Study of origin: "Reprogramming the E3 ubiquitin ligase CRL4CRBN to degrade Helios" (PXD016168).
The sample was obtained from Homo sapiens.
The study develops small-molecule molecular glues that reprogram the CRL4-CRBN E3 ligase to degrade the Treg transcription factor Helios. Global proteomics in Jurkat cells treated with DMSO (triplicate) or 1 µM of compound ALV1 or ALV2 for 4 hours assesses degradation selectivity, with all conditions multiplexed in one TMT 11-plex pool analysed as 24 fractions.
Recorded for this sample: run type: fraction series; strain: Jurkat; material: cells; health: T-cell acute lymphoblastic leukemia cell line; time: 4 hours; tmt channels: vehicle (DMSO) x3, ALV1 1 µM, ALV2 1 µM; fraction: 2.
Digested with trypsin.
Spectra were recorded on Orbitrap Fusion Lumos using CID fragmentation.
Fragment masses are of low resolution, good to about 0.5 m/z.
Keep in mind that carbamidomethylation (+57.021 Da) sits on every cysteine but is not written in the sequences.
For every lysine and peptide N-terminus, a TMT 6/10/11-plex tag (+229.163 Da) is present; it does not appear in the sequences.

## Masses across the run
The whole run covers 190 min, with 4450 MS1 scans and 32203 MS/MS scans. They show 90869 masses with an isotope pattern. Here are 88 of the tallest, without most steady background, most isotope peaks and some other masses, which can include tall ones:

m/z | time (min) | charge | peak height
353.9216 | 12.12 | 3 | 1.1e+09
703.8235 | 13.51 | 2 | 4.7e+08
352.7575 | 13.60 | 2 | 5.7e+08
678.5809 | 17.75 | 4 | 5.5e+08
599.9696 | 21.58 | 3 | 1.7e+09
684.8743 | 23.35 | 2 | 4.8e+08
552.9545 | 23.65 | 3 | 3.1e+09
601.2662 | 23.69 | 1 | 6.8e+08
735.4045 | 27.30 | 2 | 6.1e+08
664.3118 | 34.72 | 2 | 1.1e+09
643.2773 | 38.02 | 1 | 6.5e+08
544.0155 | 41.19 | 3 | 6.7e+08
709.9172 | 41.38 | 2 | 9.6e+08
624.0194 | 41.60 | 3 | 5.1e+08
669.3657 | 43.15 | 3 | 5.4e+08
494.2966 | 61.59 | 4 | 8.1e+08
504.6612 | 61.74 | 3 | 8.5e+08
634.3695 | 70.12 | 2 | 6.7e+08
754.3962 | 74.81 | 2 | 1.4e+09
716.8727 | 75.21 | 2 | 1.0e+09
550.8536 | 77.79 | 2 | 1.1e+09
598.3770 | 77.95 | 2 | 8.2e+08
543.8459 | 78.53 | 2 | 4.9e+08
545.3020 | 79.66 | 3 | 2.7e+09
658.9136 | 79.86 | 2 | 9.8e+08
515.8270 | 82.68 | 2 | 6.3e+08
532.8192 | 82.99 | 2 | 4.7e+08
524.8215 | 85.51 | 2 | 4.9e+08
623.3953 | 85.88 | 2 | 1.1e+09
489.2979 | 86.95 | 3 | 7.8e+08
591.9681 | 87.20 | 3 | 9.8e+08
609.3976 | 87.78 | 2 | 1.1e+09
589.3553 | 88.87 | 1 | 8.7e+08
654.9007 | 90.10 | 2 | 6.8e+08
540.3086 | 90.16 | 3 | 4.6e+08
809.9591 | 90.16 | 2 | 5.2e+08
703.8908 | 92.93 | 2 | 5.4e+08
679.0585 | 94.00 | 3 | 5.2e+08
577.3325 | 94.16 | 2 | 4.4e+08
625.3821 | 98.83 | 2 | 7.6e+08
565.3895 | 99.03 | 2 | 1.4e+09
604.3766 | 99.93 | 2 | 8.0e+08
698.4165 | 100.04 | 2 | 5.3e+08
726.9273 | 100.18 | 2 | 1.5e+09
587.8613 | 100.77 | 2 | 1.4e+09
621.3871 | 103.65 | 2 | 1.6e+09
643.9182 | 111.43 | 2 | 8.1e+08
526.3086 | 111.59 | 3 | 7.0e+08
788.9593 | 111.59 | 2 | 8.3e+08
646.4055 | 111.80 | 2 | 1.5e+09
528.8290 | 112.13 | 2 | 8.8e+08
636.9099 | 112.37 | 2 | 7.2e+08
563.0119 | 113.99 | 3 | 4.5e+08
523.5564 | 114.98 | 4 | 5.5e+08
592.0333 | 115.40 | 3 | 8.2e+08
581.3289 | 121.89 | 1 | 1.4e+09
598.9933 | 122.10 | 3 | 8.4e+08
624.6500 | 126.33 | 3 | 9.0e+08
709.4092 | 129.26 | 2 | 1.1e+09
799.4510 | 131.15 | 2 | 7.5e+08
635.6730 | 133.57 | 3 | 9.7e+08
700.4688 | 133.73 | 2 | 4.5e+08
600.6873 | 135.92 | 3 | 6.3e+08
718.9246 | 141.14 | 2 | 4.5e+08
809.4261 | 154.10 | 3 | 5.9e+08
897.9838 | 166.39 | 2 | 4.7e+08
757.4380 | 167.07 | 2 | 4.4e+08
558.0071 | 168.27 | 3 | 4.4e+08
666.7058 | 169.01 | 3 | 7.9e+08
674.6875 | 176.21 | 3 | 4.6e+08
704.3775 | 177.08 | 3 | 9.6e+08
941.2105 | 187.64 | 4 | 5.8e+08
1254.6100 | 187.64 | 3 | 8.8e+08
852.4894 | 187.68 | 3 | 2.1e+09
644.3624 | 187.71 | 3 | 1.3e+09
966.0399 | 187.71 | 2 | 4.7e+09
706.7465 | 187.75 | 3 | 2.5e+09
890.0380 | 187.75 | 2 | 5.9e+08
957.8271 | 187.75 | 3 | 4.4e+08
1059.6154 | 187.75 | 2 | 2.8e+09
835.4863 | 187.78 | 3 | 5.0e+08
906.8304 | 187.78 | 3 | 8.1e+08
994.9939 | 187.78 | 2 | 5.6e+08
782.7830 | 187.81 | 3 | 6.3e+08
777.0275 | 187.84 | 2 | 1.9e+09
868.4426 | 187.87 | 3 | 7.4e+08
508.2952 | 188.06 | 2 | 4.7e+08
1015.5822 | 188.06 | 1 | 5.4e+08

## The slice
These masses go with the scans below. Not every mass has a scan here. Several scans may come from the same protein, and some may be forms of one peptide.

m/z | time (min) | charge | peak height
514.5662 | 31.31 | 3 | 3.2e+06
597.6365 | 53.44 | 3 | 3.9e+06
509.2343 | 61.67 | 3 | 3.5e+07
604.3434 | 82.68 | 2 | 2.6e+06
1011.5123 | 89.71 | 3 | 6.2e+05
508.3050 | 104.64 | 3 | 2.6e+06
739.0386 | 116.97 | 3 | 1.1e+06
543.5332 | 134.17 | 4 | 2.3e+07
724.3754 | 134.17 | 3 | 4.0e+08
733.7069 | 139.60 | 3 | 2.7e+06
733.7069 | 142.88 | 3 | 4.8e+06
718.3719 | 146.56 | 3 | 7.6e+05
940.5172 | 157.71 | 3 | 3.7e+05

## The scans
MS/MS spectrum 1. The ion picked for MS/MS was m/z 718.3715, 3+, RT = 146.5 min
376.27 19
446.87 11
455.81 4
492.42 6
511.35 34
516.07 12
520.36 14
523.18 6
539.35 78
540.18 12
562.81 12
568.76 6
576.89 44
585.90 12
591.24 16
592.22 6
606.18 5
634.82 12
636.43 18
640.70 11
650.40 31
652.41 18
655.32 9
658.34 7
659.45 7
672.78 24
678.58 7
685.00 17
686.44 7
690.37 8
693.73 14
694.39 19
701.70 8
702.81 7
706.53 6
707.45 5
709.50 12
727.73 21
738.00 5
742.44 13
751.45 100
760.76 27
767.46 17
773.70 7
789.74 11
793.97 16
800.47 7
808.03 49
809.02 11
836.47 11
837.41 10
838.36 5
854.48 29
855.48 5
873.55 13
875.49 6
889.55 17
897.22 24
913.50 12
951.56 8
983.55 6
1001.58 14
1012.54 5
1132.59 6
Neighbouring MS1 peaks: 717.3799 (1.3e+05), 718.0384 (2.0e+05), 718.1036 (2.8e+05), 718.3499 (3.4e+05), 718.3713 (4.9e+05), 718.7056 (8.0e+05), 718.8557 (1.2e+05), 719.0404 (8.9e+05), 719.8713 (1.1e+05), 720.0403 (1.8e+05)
First choice: unknown

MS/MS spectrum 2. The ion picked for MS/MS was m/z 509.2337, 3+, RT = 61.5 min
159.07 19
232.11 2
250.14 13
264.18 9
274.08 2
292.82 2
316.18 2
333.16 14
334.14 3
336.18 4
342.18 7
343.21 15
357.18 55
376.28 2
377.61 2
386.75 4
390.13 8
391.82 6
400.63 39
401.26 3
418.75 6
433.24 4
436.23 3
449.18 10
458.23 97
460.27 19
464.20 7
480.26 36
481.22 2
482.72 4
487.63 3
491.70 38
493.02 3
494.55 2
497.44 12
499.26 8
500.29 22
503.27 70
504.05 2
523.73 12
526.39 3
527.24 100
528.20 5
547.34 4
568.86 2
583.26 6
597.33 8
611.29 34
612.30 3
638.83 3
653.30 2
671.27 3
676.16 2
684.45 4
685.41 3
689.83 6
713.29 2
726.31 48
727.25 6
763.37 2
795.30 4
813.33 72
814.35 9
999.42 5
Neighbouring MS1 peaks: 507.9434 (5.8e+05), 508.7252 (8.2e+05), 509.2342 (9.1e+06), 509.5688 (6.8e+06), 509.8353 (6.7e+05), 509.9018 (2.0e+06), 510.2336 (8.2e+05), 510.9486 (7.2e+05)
First choice: CHWSDMFTGR (almost certain)
Protein: Ran GTPase-activating protein 1 (RANGAP1, P46060)
Assigned peaks:
159.07 19 imm W
232.11 2 y2
250.14 13 n/a
264.18 9 b2++
274.08 2 n/a
292.82 2 n/a
316.18 2 y3-NH3
333.16 14 y3
334.14 3 n/a
336.18 4 n/a
342.18 7 n/a
343.21 15 n/a
357.18 55 b3++
376.28 2 n/a
377.61 2 n/a
386.75 4 n/a
390.13 8 b1
391.82 6 n/a
400.63 39 b4++
401.26 3 n/a
418.75 6 n/a
433.24 4 n/a
436.23 3 n/a
449.18 10 b5-H2O++
458.23 97 b5++
460.27 19 n/a
464.20 7 n/a
480.26 36 y4
481.22 2 y4 iso1
482.72 4 n/a
487.63 3 n/a
491.70 38 n/a
493.02 3 n/a
494.55 2 n/a
497.44 12 n/a
499.26 8 a2
500.29 22 y8++
503.27 70 prec-H2O+++
504.05 2 n/a
523.73 12 b6++
526.39 3 n/a
527.24 100 b2
528.20 5 b2 iso1
547.34 4 n/a
568.86 2 y9++
583.26 6 n/a
597.33 8 b7++
611.29 34 y5
612.30 3 y5 iso1
638.83 3 n/a
653.30 2 n/a
671.27 3 n/a
676.16 2 n/a
684.45 4 n/a
685.41 3 n/a
689.83 6 n/a
713.29 2 b3
726.31 48 y6
727.25 6 y6 iso1
763.37 2 n/a
795.30 4 y7-H2O
813.33 72 y7
814.35 9 y7 iso1
999.42 5 y8

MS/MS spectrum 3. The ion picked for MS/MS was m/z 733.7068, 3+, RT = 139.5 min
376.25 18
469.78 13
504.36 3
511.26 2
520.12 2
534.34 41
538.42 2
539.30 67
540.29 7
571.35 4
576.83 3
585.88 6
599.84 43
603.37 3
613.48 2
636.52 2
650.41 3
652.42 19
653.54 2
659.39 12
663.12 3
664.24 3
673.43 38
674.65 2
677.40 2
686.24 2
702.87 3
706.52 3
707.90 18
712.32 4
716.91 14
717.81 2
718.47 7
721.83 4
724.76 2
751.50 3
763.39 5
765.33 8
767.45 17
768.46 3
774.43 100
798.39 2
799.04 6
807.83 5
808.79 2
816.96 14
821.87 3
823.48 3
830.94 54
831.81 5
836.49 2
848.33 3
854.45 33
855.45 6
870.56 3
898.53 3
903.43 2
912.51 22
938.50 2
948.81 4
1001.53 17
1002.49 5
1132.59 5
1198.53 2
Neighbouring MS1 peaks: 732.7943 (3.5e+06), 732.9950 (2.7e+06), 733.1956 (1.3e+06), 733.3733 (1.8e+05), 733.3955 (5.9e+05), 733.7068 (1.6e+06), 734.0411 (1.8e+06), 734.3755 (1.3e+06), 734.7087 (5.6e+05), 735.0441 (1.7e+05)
First choice: DLIS(+27.99)HDEMFSDIYK (highly likely)
Protein: Translationally-controlled tumor protein (TPT1, P13693)
Assigned peaks:
376.25 18 y1
469.78 13 b6++
504.36 3 n/a
511.26 2 n/a
520.12 2 n/a
534.34 41 b7++
538.42 2 n/a
539.30 67 y2
540.29 7 y2 iso1
571.35 4 b3
576.83 3 n/a
585.88 6 n/a
599.84 43 b8++
603.37 3 n/a
613.48 2 n/a
636.52 2 n/a
650.41 3 n/a
652.42 19 y3
653.54 2 y3 iso1
659.39 12 n/a
663.12 3 n/a
664.24 3 n/a
673.43 38 b9++
674.65 2 n/a
677.40 2 n/a
686.24 2 n/a
702.87 3 n/a
706.52 3 n/a
707.90 18 b10-H2O++
712.32 4 n/a
716.91 14 b10++
717.81 2 n/a
718.47 7 n/a
721.83 4 n/a
724.76 2 n/a
751.50 3 n/a
763.39 5 n/a
765.33 8 b11-H2O++
767.45 17 y4
768.46 3 y4 iso1
774.43 100 b11++
798.39 2 n/a
799.04 6 n/a
807.83 5 n/a
808.79 2 n/a
816.96 14 n/a
821.87 3 n/a
823.48 3 b5
830.94 54 b12++
831.81 5 n/a
836.49 2 y5-H2O
848.33 3 n/a
854.45 33 y5
855.45 6 y5 iso1
870.56 3 n/a
898.53 3 n/a
903.43 2 n/a
912.51 22 b13++
938.50 2 b6
948.81 4 n/a
1001.53 17 y6
1002.49 5 y6 iso1
1132.59 5 y7
1198.53 2 b8

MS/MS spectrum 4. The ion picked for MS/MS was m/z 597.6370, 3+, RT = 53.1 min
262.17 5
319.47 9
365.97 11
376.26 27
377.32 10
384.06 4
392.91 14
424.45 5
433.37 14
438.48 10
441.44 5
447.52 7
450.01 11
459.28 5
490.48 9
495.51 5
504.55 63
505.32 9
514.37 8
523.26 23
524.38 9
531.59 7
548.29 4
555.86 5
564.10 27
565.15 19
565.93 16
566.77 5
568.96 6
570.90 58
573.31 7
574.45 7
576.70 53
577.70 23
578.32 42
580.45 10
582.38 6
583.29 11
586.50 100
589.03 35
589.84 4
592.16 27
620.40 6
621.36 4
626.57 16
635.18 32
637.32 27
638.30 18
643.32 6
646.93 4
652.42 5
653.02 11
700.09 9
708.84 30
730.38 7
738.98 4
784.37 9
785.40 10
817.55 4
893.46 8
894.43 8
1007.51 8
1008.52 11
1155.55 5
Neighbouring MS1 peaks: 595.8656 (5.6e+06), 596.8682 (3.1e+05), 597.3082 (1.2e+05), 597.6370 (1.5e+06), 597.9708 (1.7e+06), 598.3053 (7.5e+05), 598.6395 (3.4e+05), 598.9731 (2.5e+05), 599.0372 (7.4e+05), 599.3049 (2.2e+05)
First choice: FHESYNFNM(+15.99)K (almost certain)
Protein: Histone acetyltransferase KAT7 (KAT7, O95251)
Assigned peaks:
262.17 5 y2++
319.47 9 y3++
365.97 11 b4++
376.26 27 y1
377.32 10 n/a
384.06 4 n/a
392.91 14 y4++
424.45 5 n/a
433.37 14 n/a
438.48 10 b5-H2O++
441.44 5 n/a
447.52 7 b5++
450.01 11 y5++
459.28 5 n/a
490.48 9 n/a
495.51 5 n/a
504.55 63 b6++
505.32 9 n/a
514.37 8 b2
523.26 23 y2
524.38 9 y2 iso1
531.59 7 y6++
548.29 4 n/a
555.86 5 n/a
564.10 27 n/a
565.15 19 n/a
565.93 16 n/a
566.77 5 n/a
568.96 6 n/a
570.90 58 n/a
573.31 7 n/a
574.45 7 n/a
576.70 53 n/a
577.70 23 n/a
578.32 42 n/a
580.45 10 n/a
582.38 6 n/a
583.29 11 n/a
586.50 100 n/a
589.03 35 n/a
589.84 4 n/a
592.16 27 n/a
620.40 6 n/a
621.36 4 n/a
626.57 16 n/a
635.18 32 b8++
637.32 27 y3
638.30 18 n/a
643.32 6 b3
646.93 4 n/a
652.42 5 n/a
653.02 11 n/a
700.09 9 n/a
708.84 30 n/a
730.38 7 b4
738.98 4 n/a
784.37 9 y4
785.40 10 n/a
817.55 4 n/a
893.46 8 b5
894.43 8 n/a
1007.51 8 b6
1008.52 11 n/a
1155.55 5 n/a

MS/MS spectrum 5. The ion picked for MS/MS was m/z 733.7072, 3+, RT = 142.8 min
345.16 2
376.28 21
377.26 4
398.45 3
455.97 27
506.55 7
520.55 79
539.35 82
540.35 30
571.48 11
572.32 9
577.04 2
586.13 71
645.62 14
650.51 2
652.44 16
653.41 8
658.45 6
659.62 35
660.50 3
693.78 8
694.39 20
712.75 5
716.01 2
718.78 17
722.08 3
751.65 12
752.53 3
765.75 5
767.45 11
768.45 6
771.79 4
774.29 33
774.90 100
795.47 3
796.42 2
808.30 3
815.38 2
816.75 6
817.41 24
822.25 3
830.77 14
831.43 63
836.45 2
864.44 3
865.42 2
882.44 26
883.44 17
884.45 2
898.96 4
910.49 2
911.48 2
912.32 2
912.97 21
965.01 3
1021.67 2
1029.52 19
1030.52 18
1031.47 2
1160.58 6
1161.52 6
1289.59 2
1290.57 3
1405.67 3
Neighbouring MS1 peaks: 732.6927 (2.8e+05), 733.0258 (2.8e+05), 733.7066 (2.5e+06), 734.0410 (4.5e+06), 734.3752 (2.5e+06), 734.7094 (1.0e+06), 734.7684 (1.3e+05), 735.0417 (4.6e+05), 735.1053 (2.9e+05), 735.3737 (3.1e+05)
The same precursor as scan 3, but 3 min later. A modification may sit on another residue here, which would move the fragments between the two sites. Shared peaks include scan 3's b3, b11++, b12++, y1, y2, y3 and y4.
First choice: DLISHDEMFS(+27.99)DIYK (highly likely)
Protein: Translationally-controlled tumor protein (TPT1, P13693)
Assigned peaks:
345.16 2 b1
376.28 21 y1
377.26 4 y1 iso1
398.45 3 n/a
455.97 27 b6++
506.55 7 n/a
520.55 79 b7++
539.35 82 y2
540.35 30 y2 iso1
571.48 11 b3
572.32 9 n/a
577.04 2 n/a
586.13 71 b8++
645.62 14 y8++
650.51 2 n/a
652.44 16 y3
653.41 8 y3 iso1
658.45 6 b4
659.62 35 b9++
660.50 3 n/a
693.78 8 y9-H2O++
694.39 20 n/a
712.75 5 n/a
716.01 2 n/a
718.78 17 n/a
722.08 3 n/a
751.65 12 n/a
752.53 3 n/a
765.75 5 n/a
767.45 11 y4
768.45 6 y4 iso1
771.79 4 n/a
774.29 33 b11++
774.90 100 n/a
795.47 3 b5
796.42 2 n/a
808.30 3 n/a
815.38 2 n/a
816.75 6 n/a
817.41 24 n/a
822.25 3 n/a
830.77 14 b12++
831.43 63 n/a
836.45 2 n/a
864.44 3 y5-H2O
865.42 2 n/a
882.44 26 y5
883.44 17 y5 iso1
884.45 2 n/a
898.96 4 n/a
910.49 2 b6
911.48 2 n/a
912.32 2 n/a
912.97 21 n/a
965.01 3 n/a
1021.67 2 n/a
1029.52 19 y6
1030.52 18 n/a
1031.47 2 n/a
1160.58 6 y7
1161.52 6 n/a
1289.59 2 y8
1290.57 3 n/a
1405.67 3 n/a

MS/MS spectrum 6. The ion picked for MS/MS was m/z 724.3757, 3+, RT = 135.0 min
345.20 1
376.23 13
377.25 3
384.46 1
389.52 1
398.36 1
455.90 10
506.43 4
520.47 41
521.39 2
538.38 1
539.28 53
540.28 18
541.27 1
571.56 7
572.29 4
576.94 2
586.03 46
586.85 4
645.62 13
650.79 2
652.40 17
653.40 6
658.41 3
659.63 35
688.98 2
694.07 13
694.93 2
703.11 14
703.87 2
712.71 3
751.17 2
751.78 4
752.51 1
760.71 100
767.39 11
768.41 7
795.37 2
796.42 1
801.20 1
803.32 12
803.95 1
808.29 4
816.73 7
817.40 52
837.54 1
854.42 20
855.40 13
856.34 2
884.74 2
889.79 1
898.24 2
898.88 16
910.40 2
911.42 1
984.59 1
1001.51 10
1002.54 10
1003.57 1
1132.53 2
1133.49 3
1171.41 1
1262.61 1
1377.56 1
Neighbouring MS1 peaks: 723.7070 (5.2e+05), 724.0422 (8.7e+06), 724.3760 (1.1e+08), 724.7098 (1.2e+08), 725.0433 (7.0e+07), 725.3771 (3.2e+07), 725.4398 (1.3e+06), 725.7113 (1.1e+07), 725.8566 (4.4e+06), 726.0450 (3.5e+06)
Against scan 3, the neutral mass is about 27.99 Da lighter. Recurring here: that scan's y1, y2, y3, y4, y5, y6 and y7. Shifted by that mass, divided by the ion's charge: that scan's b5 to 795.37, b6++ to 455.90, b7++ to 520.47, b8++ to 586.03, b9++ to 659.63.
First choice: DLISHDEMFSDIYK (almost certain)
Protein: Translationally-controlled tumor protein (TPT1, P13693)
Assigned peaks:
345.20 1 b1
376.23 13 y1
377.25 3 y1 iso1
384.46 1 n/a
389.52 1 n/a
398.36 1 n/a
455.90 10 b6++
506.43 4 n/a
520.47 41 b7++
521.39 2 n/a
538.38 1 n/a
539.28 53 y2
540.28 18 y2 iso1
541.27 1 n/a
571.56 7 n/a
572.29 4 n/a
576.94 2 n/a
586.03 46 b8++
586.85 4 n/a
645.62 13 n/a
650.79 2 n/a
652.40 17 y3
653.40 6 y3 iso1
658.41 3 b4
659.63 35 b9++
688.98 2 n/a
694.07 13 b10-H2O++
694.93 2 n/a
703.11 14 b10++
703.87 2 n/a
712.71 3 n/a
751.17 2 n/a
751.78 4 n/a
752.51 1 n/a
760.71 100 b11++
767.39 11 y4
768.41 7 n/a
795.37 2 b5
796.42 1 b5 iso1
801.20 1 n/a
803.32 12 n/a
803.95 1 n/a
808.29 4 n/a
816.73 7 b12++
817.40 52 n/a
837.54 1 n/a
854.42 20 y5
855.40 13 y5 iso1
856.34 2 n/a
884.74 2 n/a
889.79 1 n/a
898.24 2 n/a
898.88 16 b13++
910.40 2 n/a
911.42 1 n/a
984.59 1 n/a
1001.51 10 y6
1002.54 10 n/a
1003.57 1 n/a
1132.53 2 y7
1133.49 3 n/a
1171.41 1 n/a
1262.61 1 n/a
1377.56 1 n/a

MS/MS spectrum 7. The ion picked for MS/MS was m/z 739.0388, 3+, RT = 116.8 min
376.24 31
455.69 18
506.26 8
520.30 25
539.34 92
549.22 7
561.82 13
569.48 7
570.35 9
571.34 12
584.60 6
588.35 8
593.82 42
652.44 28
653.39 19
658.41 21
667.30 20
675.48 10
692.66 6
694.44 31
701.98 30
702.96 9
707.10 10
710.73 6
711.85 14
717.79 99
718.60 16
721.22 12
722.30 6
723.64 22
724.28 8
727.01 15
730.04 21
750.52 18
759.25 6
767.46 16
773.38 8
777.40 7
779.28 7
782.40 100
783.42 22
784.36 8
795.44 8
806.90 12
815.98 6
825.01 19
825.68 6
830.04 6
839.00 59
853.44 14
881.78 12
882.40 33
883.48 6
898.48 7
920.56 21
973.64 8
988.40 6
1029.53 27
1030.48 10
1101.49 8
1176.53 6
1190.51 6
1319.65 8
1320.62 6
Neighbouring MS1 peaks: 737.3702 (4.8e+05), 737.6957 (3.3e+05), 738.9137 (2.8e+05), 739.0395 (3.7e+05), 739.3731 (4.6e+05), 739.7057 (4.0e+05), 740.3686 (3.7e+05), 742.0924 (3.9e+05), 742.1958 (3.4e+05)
Compared with scan 5, this peptide measures about 15.99 Da heavier. The peaks in common include that scan's b6++, b7++, y1, y2, y3, y4, y5 and y6. Moved by the same mass, divided by the ion's charge: scan 5's b8++ to 593.82, b9++ to 667.30, b11++ to 782.40, b12++ to 839.00, y7 to 1176.53.
First choice: DLISHDEM(+15.99)FS(+27.99)DIYK (highly likely)
Protein: Translationally-controlled tumor protein (TPT1, P13693)
Assigned peaks:
376.24 31 y1
455.69 18 b6++
506.26 8 n/a
520.30 25 b7++
539.34 92 y2
549.22 7 n/a
561.82 13 n/a
569.48 7 n/a
570.35 9 n/a
571.34 12 b3
584.60 6 n/a
588.35 8 n/a
593.82 42 b8++
652.44 28 y3
653.39 19 n/a
658.41 21 b4
667.30 20 b9++
675.48 10 n/a
692.66 6 n/a
694.44 31 n/a
701.98 30 y9-H2O++
702.96 9 n/a
707.10 10 n/a
710.73 6 y9++
711.85 14 n/a
717.79 99 n/a
718.60 16 n/a
721.22 12 n/a
722.30 6 n/a
723.64 22 n/a
724.28 8 n/a
727.01 15 n/a
730.04 21 n/a
750.52 18 n/a
759.25 6 n/a
767.46 16 y4
773.38 8 b11-H2O++
777.40 7 b5-H2O
779.28 7 y10++
782.40 100 b11++
783.42 22 n/a
784.36 8 n/a
795.44 8 b5
806.90 12 n/a
815.98 6 n/a
825.01 19 n/a
825.68 6 n/a
830.04 6 b12-H2O++
839.00 59 b12++
853.44 14 n/a
881.78 12 n/a
882.40 33 y5
883.48 6 y5 iso1
898.48 7 n/a
920.56 21 b13++
973.64 8 n/a
988.40 6 n/a
1029.53 27 y6
1030.48 10 y6 iso1
1101.49 8 n/a
1176.53 6 y7
1190.51 6 n/a
1319.65 8 n/a
1320.62 6 n/a

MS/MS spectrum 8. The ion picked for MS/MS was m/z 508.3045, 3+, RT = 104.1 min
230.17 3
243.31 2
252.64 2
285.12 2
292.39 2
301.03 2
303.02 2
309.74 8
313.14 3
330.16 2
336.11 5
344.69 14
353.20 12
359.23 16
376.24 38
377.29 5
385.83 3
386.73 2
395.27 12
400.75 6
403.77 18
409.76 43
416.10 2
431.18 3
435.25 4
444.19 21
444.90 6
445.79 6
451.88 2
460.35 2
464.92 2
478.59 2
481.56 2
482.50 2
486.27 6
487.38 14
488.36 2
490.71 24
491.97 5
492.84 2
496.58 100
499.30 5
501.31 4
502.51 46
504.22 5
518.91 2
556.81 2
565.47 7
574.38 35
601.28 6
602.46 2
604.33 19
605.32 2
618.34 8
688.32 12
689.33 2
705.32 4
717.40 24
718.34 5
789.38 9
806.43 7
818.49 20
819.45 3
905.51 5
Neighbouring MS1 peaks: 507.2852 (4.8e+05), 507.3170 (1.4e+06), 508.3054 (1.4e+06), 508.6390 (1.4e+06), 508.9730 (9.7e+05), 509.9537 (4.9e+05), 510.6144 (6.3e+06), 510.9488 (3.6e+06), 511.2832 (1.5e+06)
First choice: FNILTSNQK (almost certain)
Protein: Signal transducer and activator of transcription 2 (STAT2, P52630)
Assigned peaks:
230.17 3 n/a
243.31 2 n/a
252.64 2 y2++
285.12 2 n/a
292.39 2 n/a
301.03 2 n/a
303.02 2 n/a
309.74 8 n/a
313.14 3 n/a
330.16 2 n/a
336.11 5 n/a
344.69 14 y4-NH3++ or y4-H2O++
353.20 12 y4++
359.23 16 b4++ or y1-NH3
376.24 38 y1
377.29 5 n/a
385.83 3 n/a
386.73 2 n/a
395.27 12 n/a
400.75 6 n/a
403.77 18 y5++
409.76 43 b5++
416.10 2 n/a
431.18 3 n/a
435.25 4 n/a
444.19 21 b6-H2O++
444.90 6 n/a
445.79 6 n/a
451.88 2 n/a
460.35 2 y6++
464.92 2 n/a
478.59 2 n/a
481.56 2 n/a
482.50 2 n/a
486.27 6 y2-H2O
487.38 14 n/a
488.36 2 n/a
490.71 24 n/a
491.97 5 n/a
492.84 2 n/a
496.58 100 n/a
499.30 5 n/a
501.31 4 n/a
502.51 46 prec-H2O+++
504.22 5 y2
518.91 2 n/a
556.81 2 n/a
565.47 7 n/a
574.38 35 n/a
601.28 6 y3-NH3
602.46 2 y3-NH3 iso1
604.33 19 b3
605.32 2 b3 iso1
618.34 8 y3
688.32 12 y4-NH3
689.33 2 y4-NH3 iso1
705.32 4 y4
717.40 24 b4
718.34 5 b4 iso1
789.38 9 y5-NH3
806.43 7 y5
818.49 20 b5
819.45 3 b5 iso1
905.51 5 b6

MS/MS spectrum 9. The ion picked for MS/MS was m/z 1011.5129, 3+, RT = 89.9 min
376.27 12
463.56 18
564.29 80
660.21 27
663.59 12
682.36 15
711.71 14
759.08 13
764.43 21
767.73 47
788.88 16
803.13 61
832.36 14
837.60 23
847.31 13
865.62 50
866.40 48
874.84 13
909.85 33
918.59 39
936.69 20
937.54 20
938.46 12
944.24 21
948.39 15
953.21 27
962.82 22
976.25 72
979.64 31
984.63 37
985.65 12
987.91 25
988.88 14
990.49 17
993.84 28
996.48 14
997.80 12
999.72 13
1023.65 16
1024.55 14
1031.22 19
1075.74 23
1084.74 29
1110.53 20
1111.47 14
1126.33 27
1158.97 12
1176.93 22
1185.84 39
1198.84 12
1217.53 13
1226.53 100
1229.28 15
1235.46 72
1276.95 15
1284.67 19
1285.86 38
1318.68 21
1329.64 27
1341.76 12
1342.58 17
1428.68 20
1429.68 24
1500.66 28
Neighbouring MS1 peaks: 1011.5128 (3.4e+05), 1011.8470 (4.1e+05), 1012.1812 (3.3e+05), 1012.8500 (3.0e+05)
First choice: VEHSPFSSFASQASGSSSSATTVTSK (almost certain)
Protein: Lysine-specific demethylase 3B (KDM3B, Q7LBC6)
Assigned peaks:
376.27 12 y1
463.56 18 n/a
564.29 80 y3
660.21 27 n/a
663.59 12 y4
682.36 15 b4
711.71 14 n/a
759.08 13 n/a
764.43 21 y5
767.73 47 b12++
788.88 16 n/a
803.13 61 b13++
832.36 14 n/a
837.60 23 b14-H2O++
847.31 13 n/a
865.62 50 y6
866.40 48 n/a
874.84 13 b15++
909.85 33 n/a
918.59 39 b16++
936.69 20 y7
937.54 20 n/a
938.46 12 n/a
944.24 21 n/a
948.39 15 n/a
953.21 27 n/a
962.82 22 n/a
976.25 72 n/a
979.64 31 n/a
984.63 37 n/a
985.65 12 n/a
987.91 25 n/a
988.88 14 n/a
990.49 17 n/a
993.84 28 n/a
996.48 14 b18-H2O++ or b7-NH3
997.80 12 n/a
999.72 13 n/a
1023.65 16 y8
1024.55 14 n/a
1031.22 19 n/a
1075.74 23 b20-H2O++
1084.74 29 b20++
1110.53 20 y9
1111.47 14 y9 iso1
1126.33 27 n/a
1158.97 12 n/a
1176.93 22 n/a
1185.84 39 b22++
1198.84 12 n/a
1217.53 13 n/a
1226.53 100 n/a
1229.28 15 n/a
1235.46 72 b23++
1276.95 15 n/a
1284.67 19 y11
1285.86 38 b24++
1318.68 21 b10
1329.64 27 n/a
1341.76 12 y12
1342.58 17 n/a
1428.68 20 y13
1429.68 24 n/a
1500.66 28 n/a

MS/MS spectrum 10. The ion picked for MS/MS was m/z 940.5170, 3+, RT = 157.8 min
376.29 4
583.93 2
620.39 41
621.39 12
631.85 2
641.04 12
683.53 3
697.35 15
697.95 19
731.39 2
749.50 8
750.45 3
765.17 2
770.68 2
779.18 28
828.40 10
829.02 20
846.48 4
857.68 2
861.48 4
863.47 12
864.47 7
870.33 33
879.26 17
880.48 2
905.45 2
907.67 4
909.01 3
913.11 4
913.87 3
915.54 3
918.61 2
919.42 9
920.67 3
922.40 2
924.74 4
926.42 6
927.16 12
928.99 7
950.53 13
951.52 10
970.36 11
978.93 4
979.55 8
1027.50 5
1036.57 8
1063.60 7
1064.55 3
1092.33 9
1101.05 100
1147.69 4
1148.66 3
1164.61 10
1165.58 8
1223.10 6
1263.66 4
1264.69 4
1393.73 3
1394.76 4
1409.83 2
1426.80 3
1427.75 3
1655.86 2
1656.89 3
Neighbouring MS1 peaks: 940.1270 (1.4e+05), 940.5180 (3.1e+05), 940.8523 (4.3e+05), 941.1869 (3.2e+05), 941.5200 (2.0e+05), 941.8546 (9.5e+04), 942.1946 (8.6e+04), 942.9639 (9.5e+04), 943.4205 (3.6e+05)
First choice: IHTVTVDNGNIYVTLSNEPFK (almost certain)
Protein: Rieske domain-containing protein (RFESD, Q8TAC1)
Assigned peaks:
376.29 4 y1
583.93 2 b9++
620.39 41 y3
621.39 12 y3 iso1
631.85 2 n/a
641.04 12 b10++
683.53 3 n/a
697.35 15 b11++
697.95 19 n/a
731.39 2 y4-H2O
749.50 8 y4
750.45 3 y4 iso1
765.17 2 n/a
770.68 2 n/a
779.18 28 b12++
828.40 10 b13++
829.02 20 n/a
846.48 4 y5-NH3
857.68 2 n/a
861.48 4 n/a
863.47 12 y5
864.47 7 y5 iso1
870.33 33 b14-H2O++ or b14-NH3++
879.26 17 b14++
880.48 2 n/a
905.45 2 n/a
907.67 4 n/a
909.01 3 n/a
913.11 4 y14++
913.87 3 n/a
915.54 3 n/a
918.61 2 n/a
919.42 9 n/a
920.67 3 n/a
922.40 2 n/a
924.74 4 n/a
926.42 6 n/a
927.16 12 n/a
928.99 7 n/a
950.53 13 y6
951.52 10 y6 iso1
970.36 11 y15++ or b16-H2O++
978.93 4 b16++
979.55 8 n/a
1027.50 5 n/a
1036.57 8 n/a
1063.60 7 y7
1064.55 3 y7 iso1
1092.33 9 n/a
1101.05 100 b18++
1147.69 4 y8-NH3
1148.66 3 n/a
1164.61 10 y8
1165.58 8 y8 iso1
1223.10 6 n/a
1263.66 4 n/a
1264.69 4 n/a
1393.73 3 b11
1394.76 4 n/a
1409.83 2 n/a
1426.80 3 y10
1427.75 3 y10 iso1
1655.86 2 b13
1656.89 3 b13 iso1

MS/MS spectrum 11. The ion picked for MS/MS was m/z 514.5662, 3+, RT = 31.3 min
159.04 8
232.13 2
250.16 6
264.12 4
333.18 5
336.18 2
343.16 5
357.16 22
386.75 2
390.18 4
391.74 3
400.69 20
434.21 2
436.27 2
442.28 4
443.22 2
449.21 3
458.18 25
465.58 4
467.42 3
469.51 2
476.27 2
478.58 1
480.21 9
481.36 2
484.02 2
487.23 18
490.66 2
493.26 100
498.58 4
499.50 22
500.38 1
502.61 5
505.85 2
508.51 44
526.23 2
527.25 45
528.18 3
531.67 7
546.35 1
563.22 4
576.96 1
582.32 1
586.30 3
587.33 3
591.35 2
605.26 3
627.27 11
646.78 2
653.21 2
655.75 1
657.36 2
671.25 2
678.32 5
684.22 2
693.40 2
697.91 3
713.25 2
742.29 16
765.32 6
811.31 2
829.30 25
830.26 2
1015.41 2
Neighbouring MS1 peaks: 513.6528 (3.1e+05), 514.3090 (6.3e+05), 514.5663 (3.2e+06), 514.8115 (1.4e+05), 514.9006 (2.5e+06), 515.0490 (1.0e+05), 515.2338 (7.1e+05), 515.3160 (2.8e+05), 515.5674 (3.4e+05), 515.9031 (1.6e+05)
Relative to scan 2, the neutral mass is about 16.00 Da heavier. Recurring here: scan 2's b2++, b3, b3++, b4++, b5++, y2, y3 and y4. Moved by the same mass, divided by the ion's charge: that scan's b6++ to 531.67, b7++ to 605.26, y5 to 627.27, y6 to 742.29, y7 to 829.30.
First choice: CHWSDM(+15.99)FTGR (almost certain)
Protein: Ran GTPase-activating protein 1 (RANGAP1, P46060)
Assigned peaks:
159.04 8 imm W
232.13 2 y2
250.16 6 n/a
264.12 4 b2++
333.18 5 y3
336.18 2 n/a
343.16 5 n/a
357.16 22 b3++
386.75 2 n/a
390.18 4 b1
391.74 3 n/a
400.69 20 b4++
434.21 2 n/a
436.27 2 n/a
442.28 4 n/a
443.22 2 n/a
449.21 3 b5-H2O++
458.18 25 b5++
465.58 4 n/a
467.42 3 n/a
469.51 2 n/a
476.27 2 n/a
478.58 1 n/a
480.21 9 y4
481.36 2 y4 iso1
484.02 2 n/a
487.23 18 n/a
490.66 2 n/a
493.26 100 n/a
498.58 4 n/a
499.50 22 y8-H2O++ or y8-NH3++
500.38 1 n/a
502.61 5 n/a
505.85 2 n/a
508.51 44 n/a
526.23 2 n/a
527.25 45 b2
528.18 3 b2 iso1
531.67 7 b6++
546.35 1 n/a
563.22 4 n/a
576.96 1 n/a
582.32 1 n/a
586.30 3 n/a
587.33 3 n/a
591.35 2 n/a
605.26 3 b7++
627.27 11 y5
646.78 2 b8-H2O++
653.21 2 n/a
655.75 1 n/a
657.36 2 n/a
671.25 2 n/a
678.32 5 n/a
684.22 2 n/a
693.40 2 n/a
697.91 3 n/a
713.25 2 b3
742.29 16 y6
765.32 6 n/a
811.31 2 n/a
829.30 25 y7
830.26 2 y7 iso1
1015.41 2 y8

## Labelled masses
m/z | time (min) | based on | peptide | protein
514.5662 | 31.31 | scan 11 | CHWSDM(+15.99)FTGR | RANGAP1
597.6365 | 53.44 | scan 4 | FHESYNFNM(+15.99)K | KAT7
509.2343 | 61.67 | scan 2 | CHWSDMFTGR | RANGAP1
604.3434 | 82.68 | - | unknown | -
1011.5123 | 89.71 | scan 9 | VEHSPFSSFASQASGSSSSATTVTSK | KDM3B
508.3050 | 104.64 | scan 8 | FNILTSNQK | STAT2
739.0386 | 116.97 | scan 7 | DLISHDEM(+15.99)FS(+27.99)DIYK | TPT1
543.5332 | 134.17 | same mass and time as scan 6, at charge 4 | DLISHDEMFSDIYK | TPT1
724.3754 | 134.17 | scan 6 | DLISHDEMFSDIYK | TPT1
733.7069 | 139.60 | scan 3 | DLIS(+27.99)HDEMFSDIYK | TPT1
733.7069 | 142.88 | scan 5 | DLISHDEMFS(+27.99)DIYK | TPT1
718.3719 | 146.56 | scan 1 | unknown | -
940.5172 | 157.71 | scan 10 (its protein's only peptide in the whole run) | IHTVTVDNGNIYVTLSNEPFK | RFESD (rests on one peptide)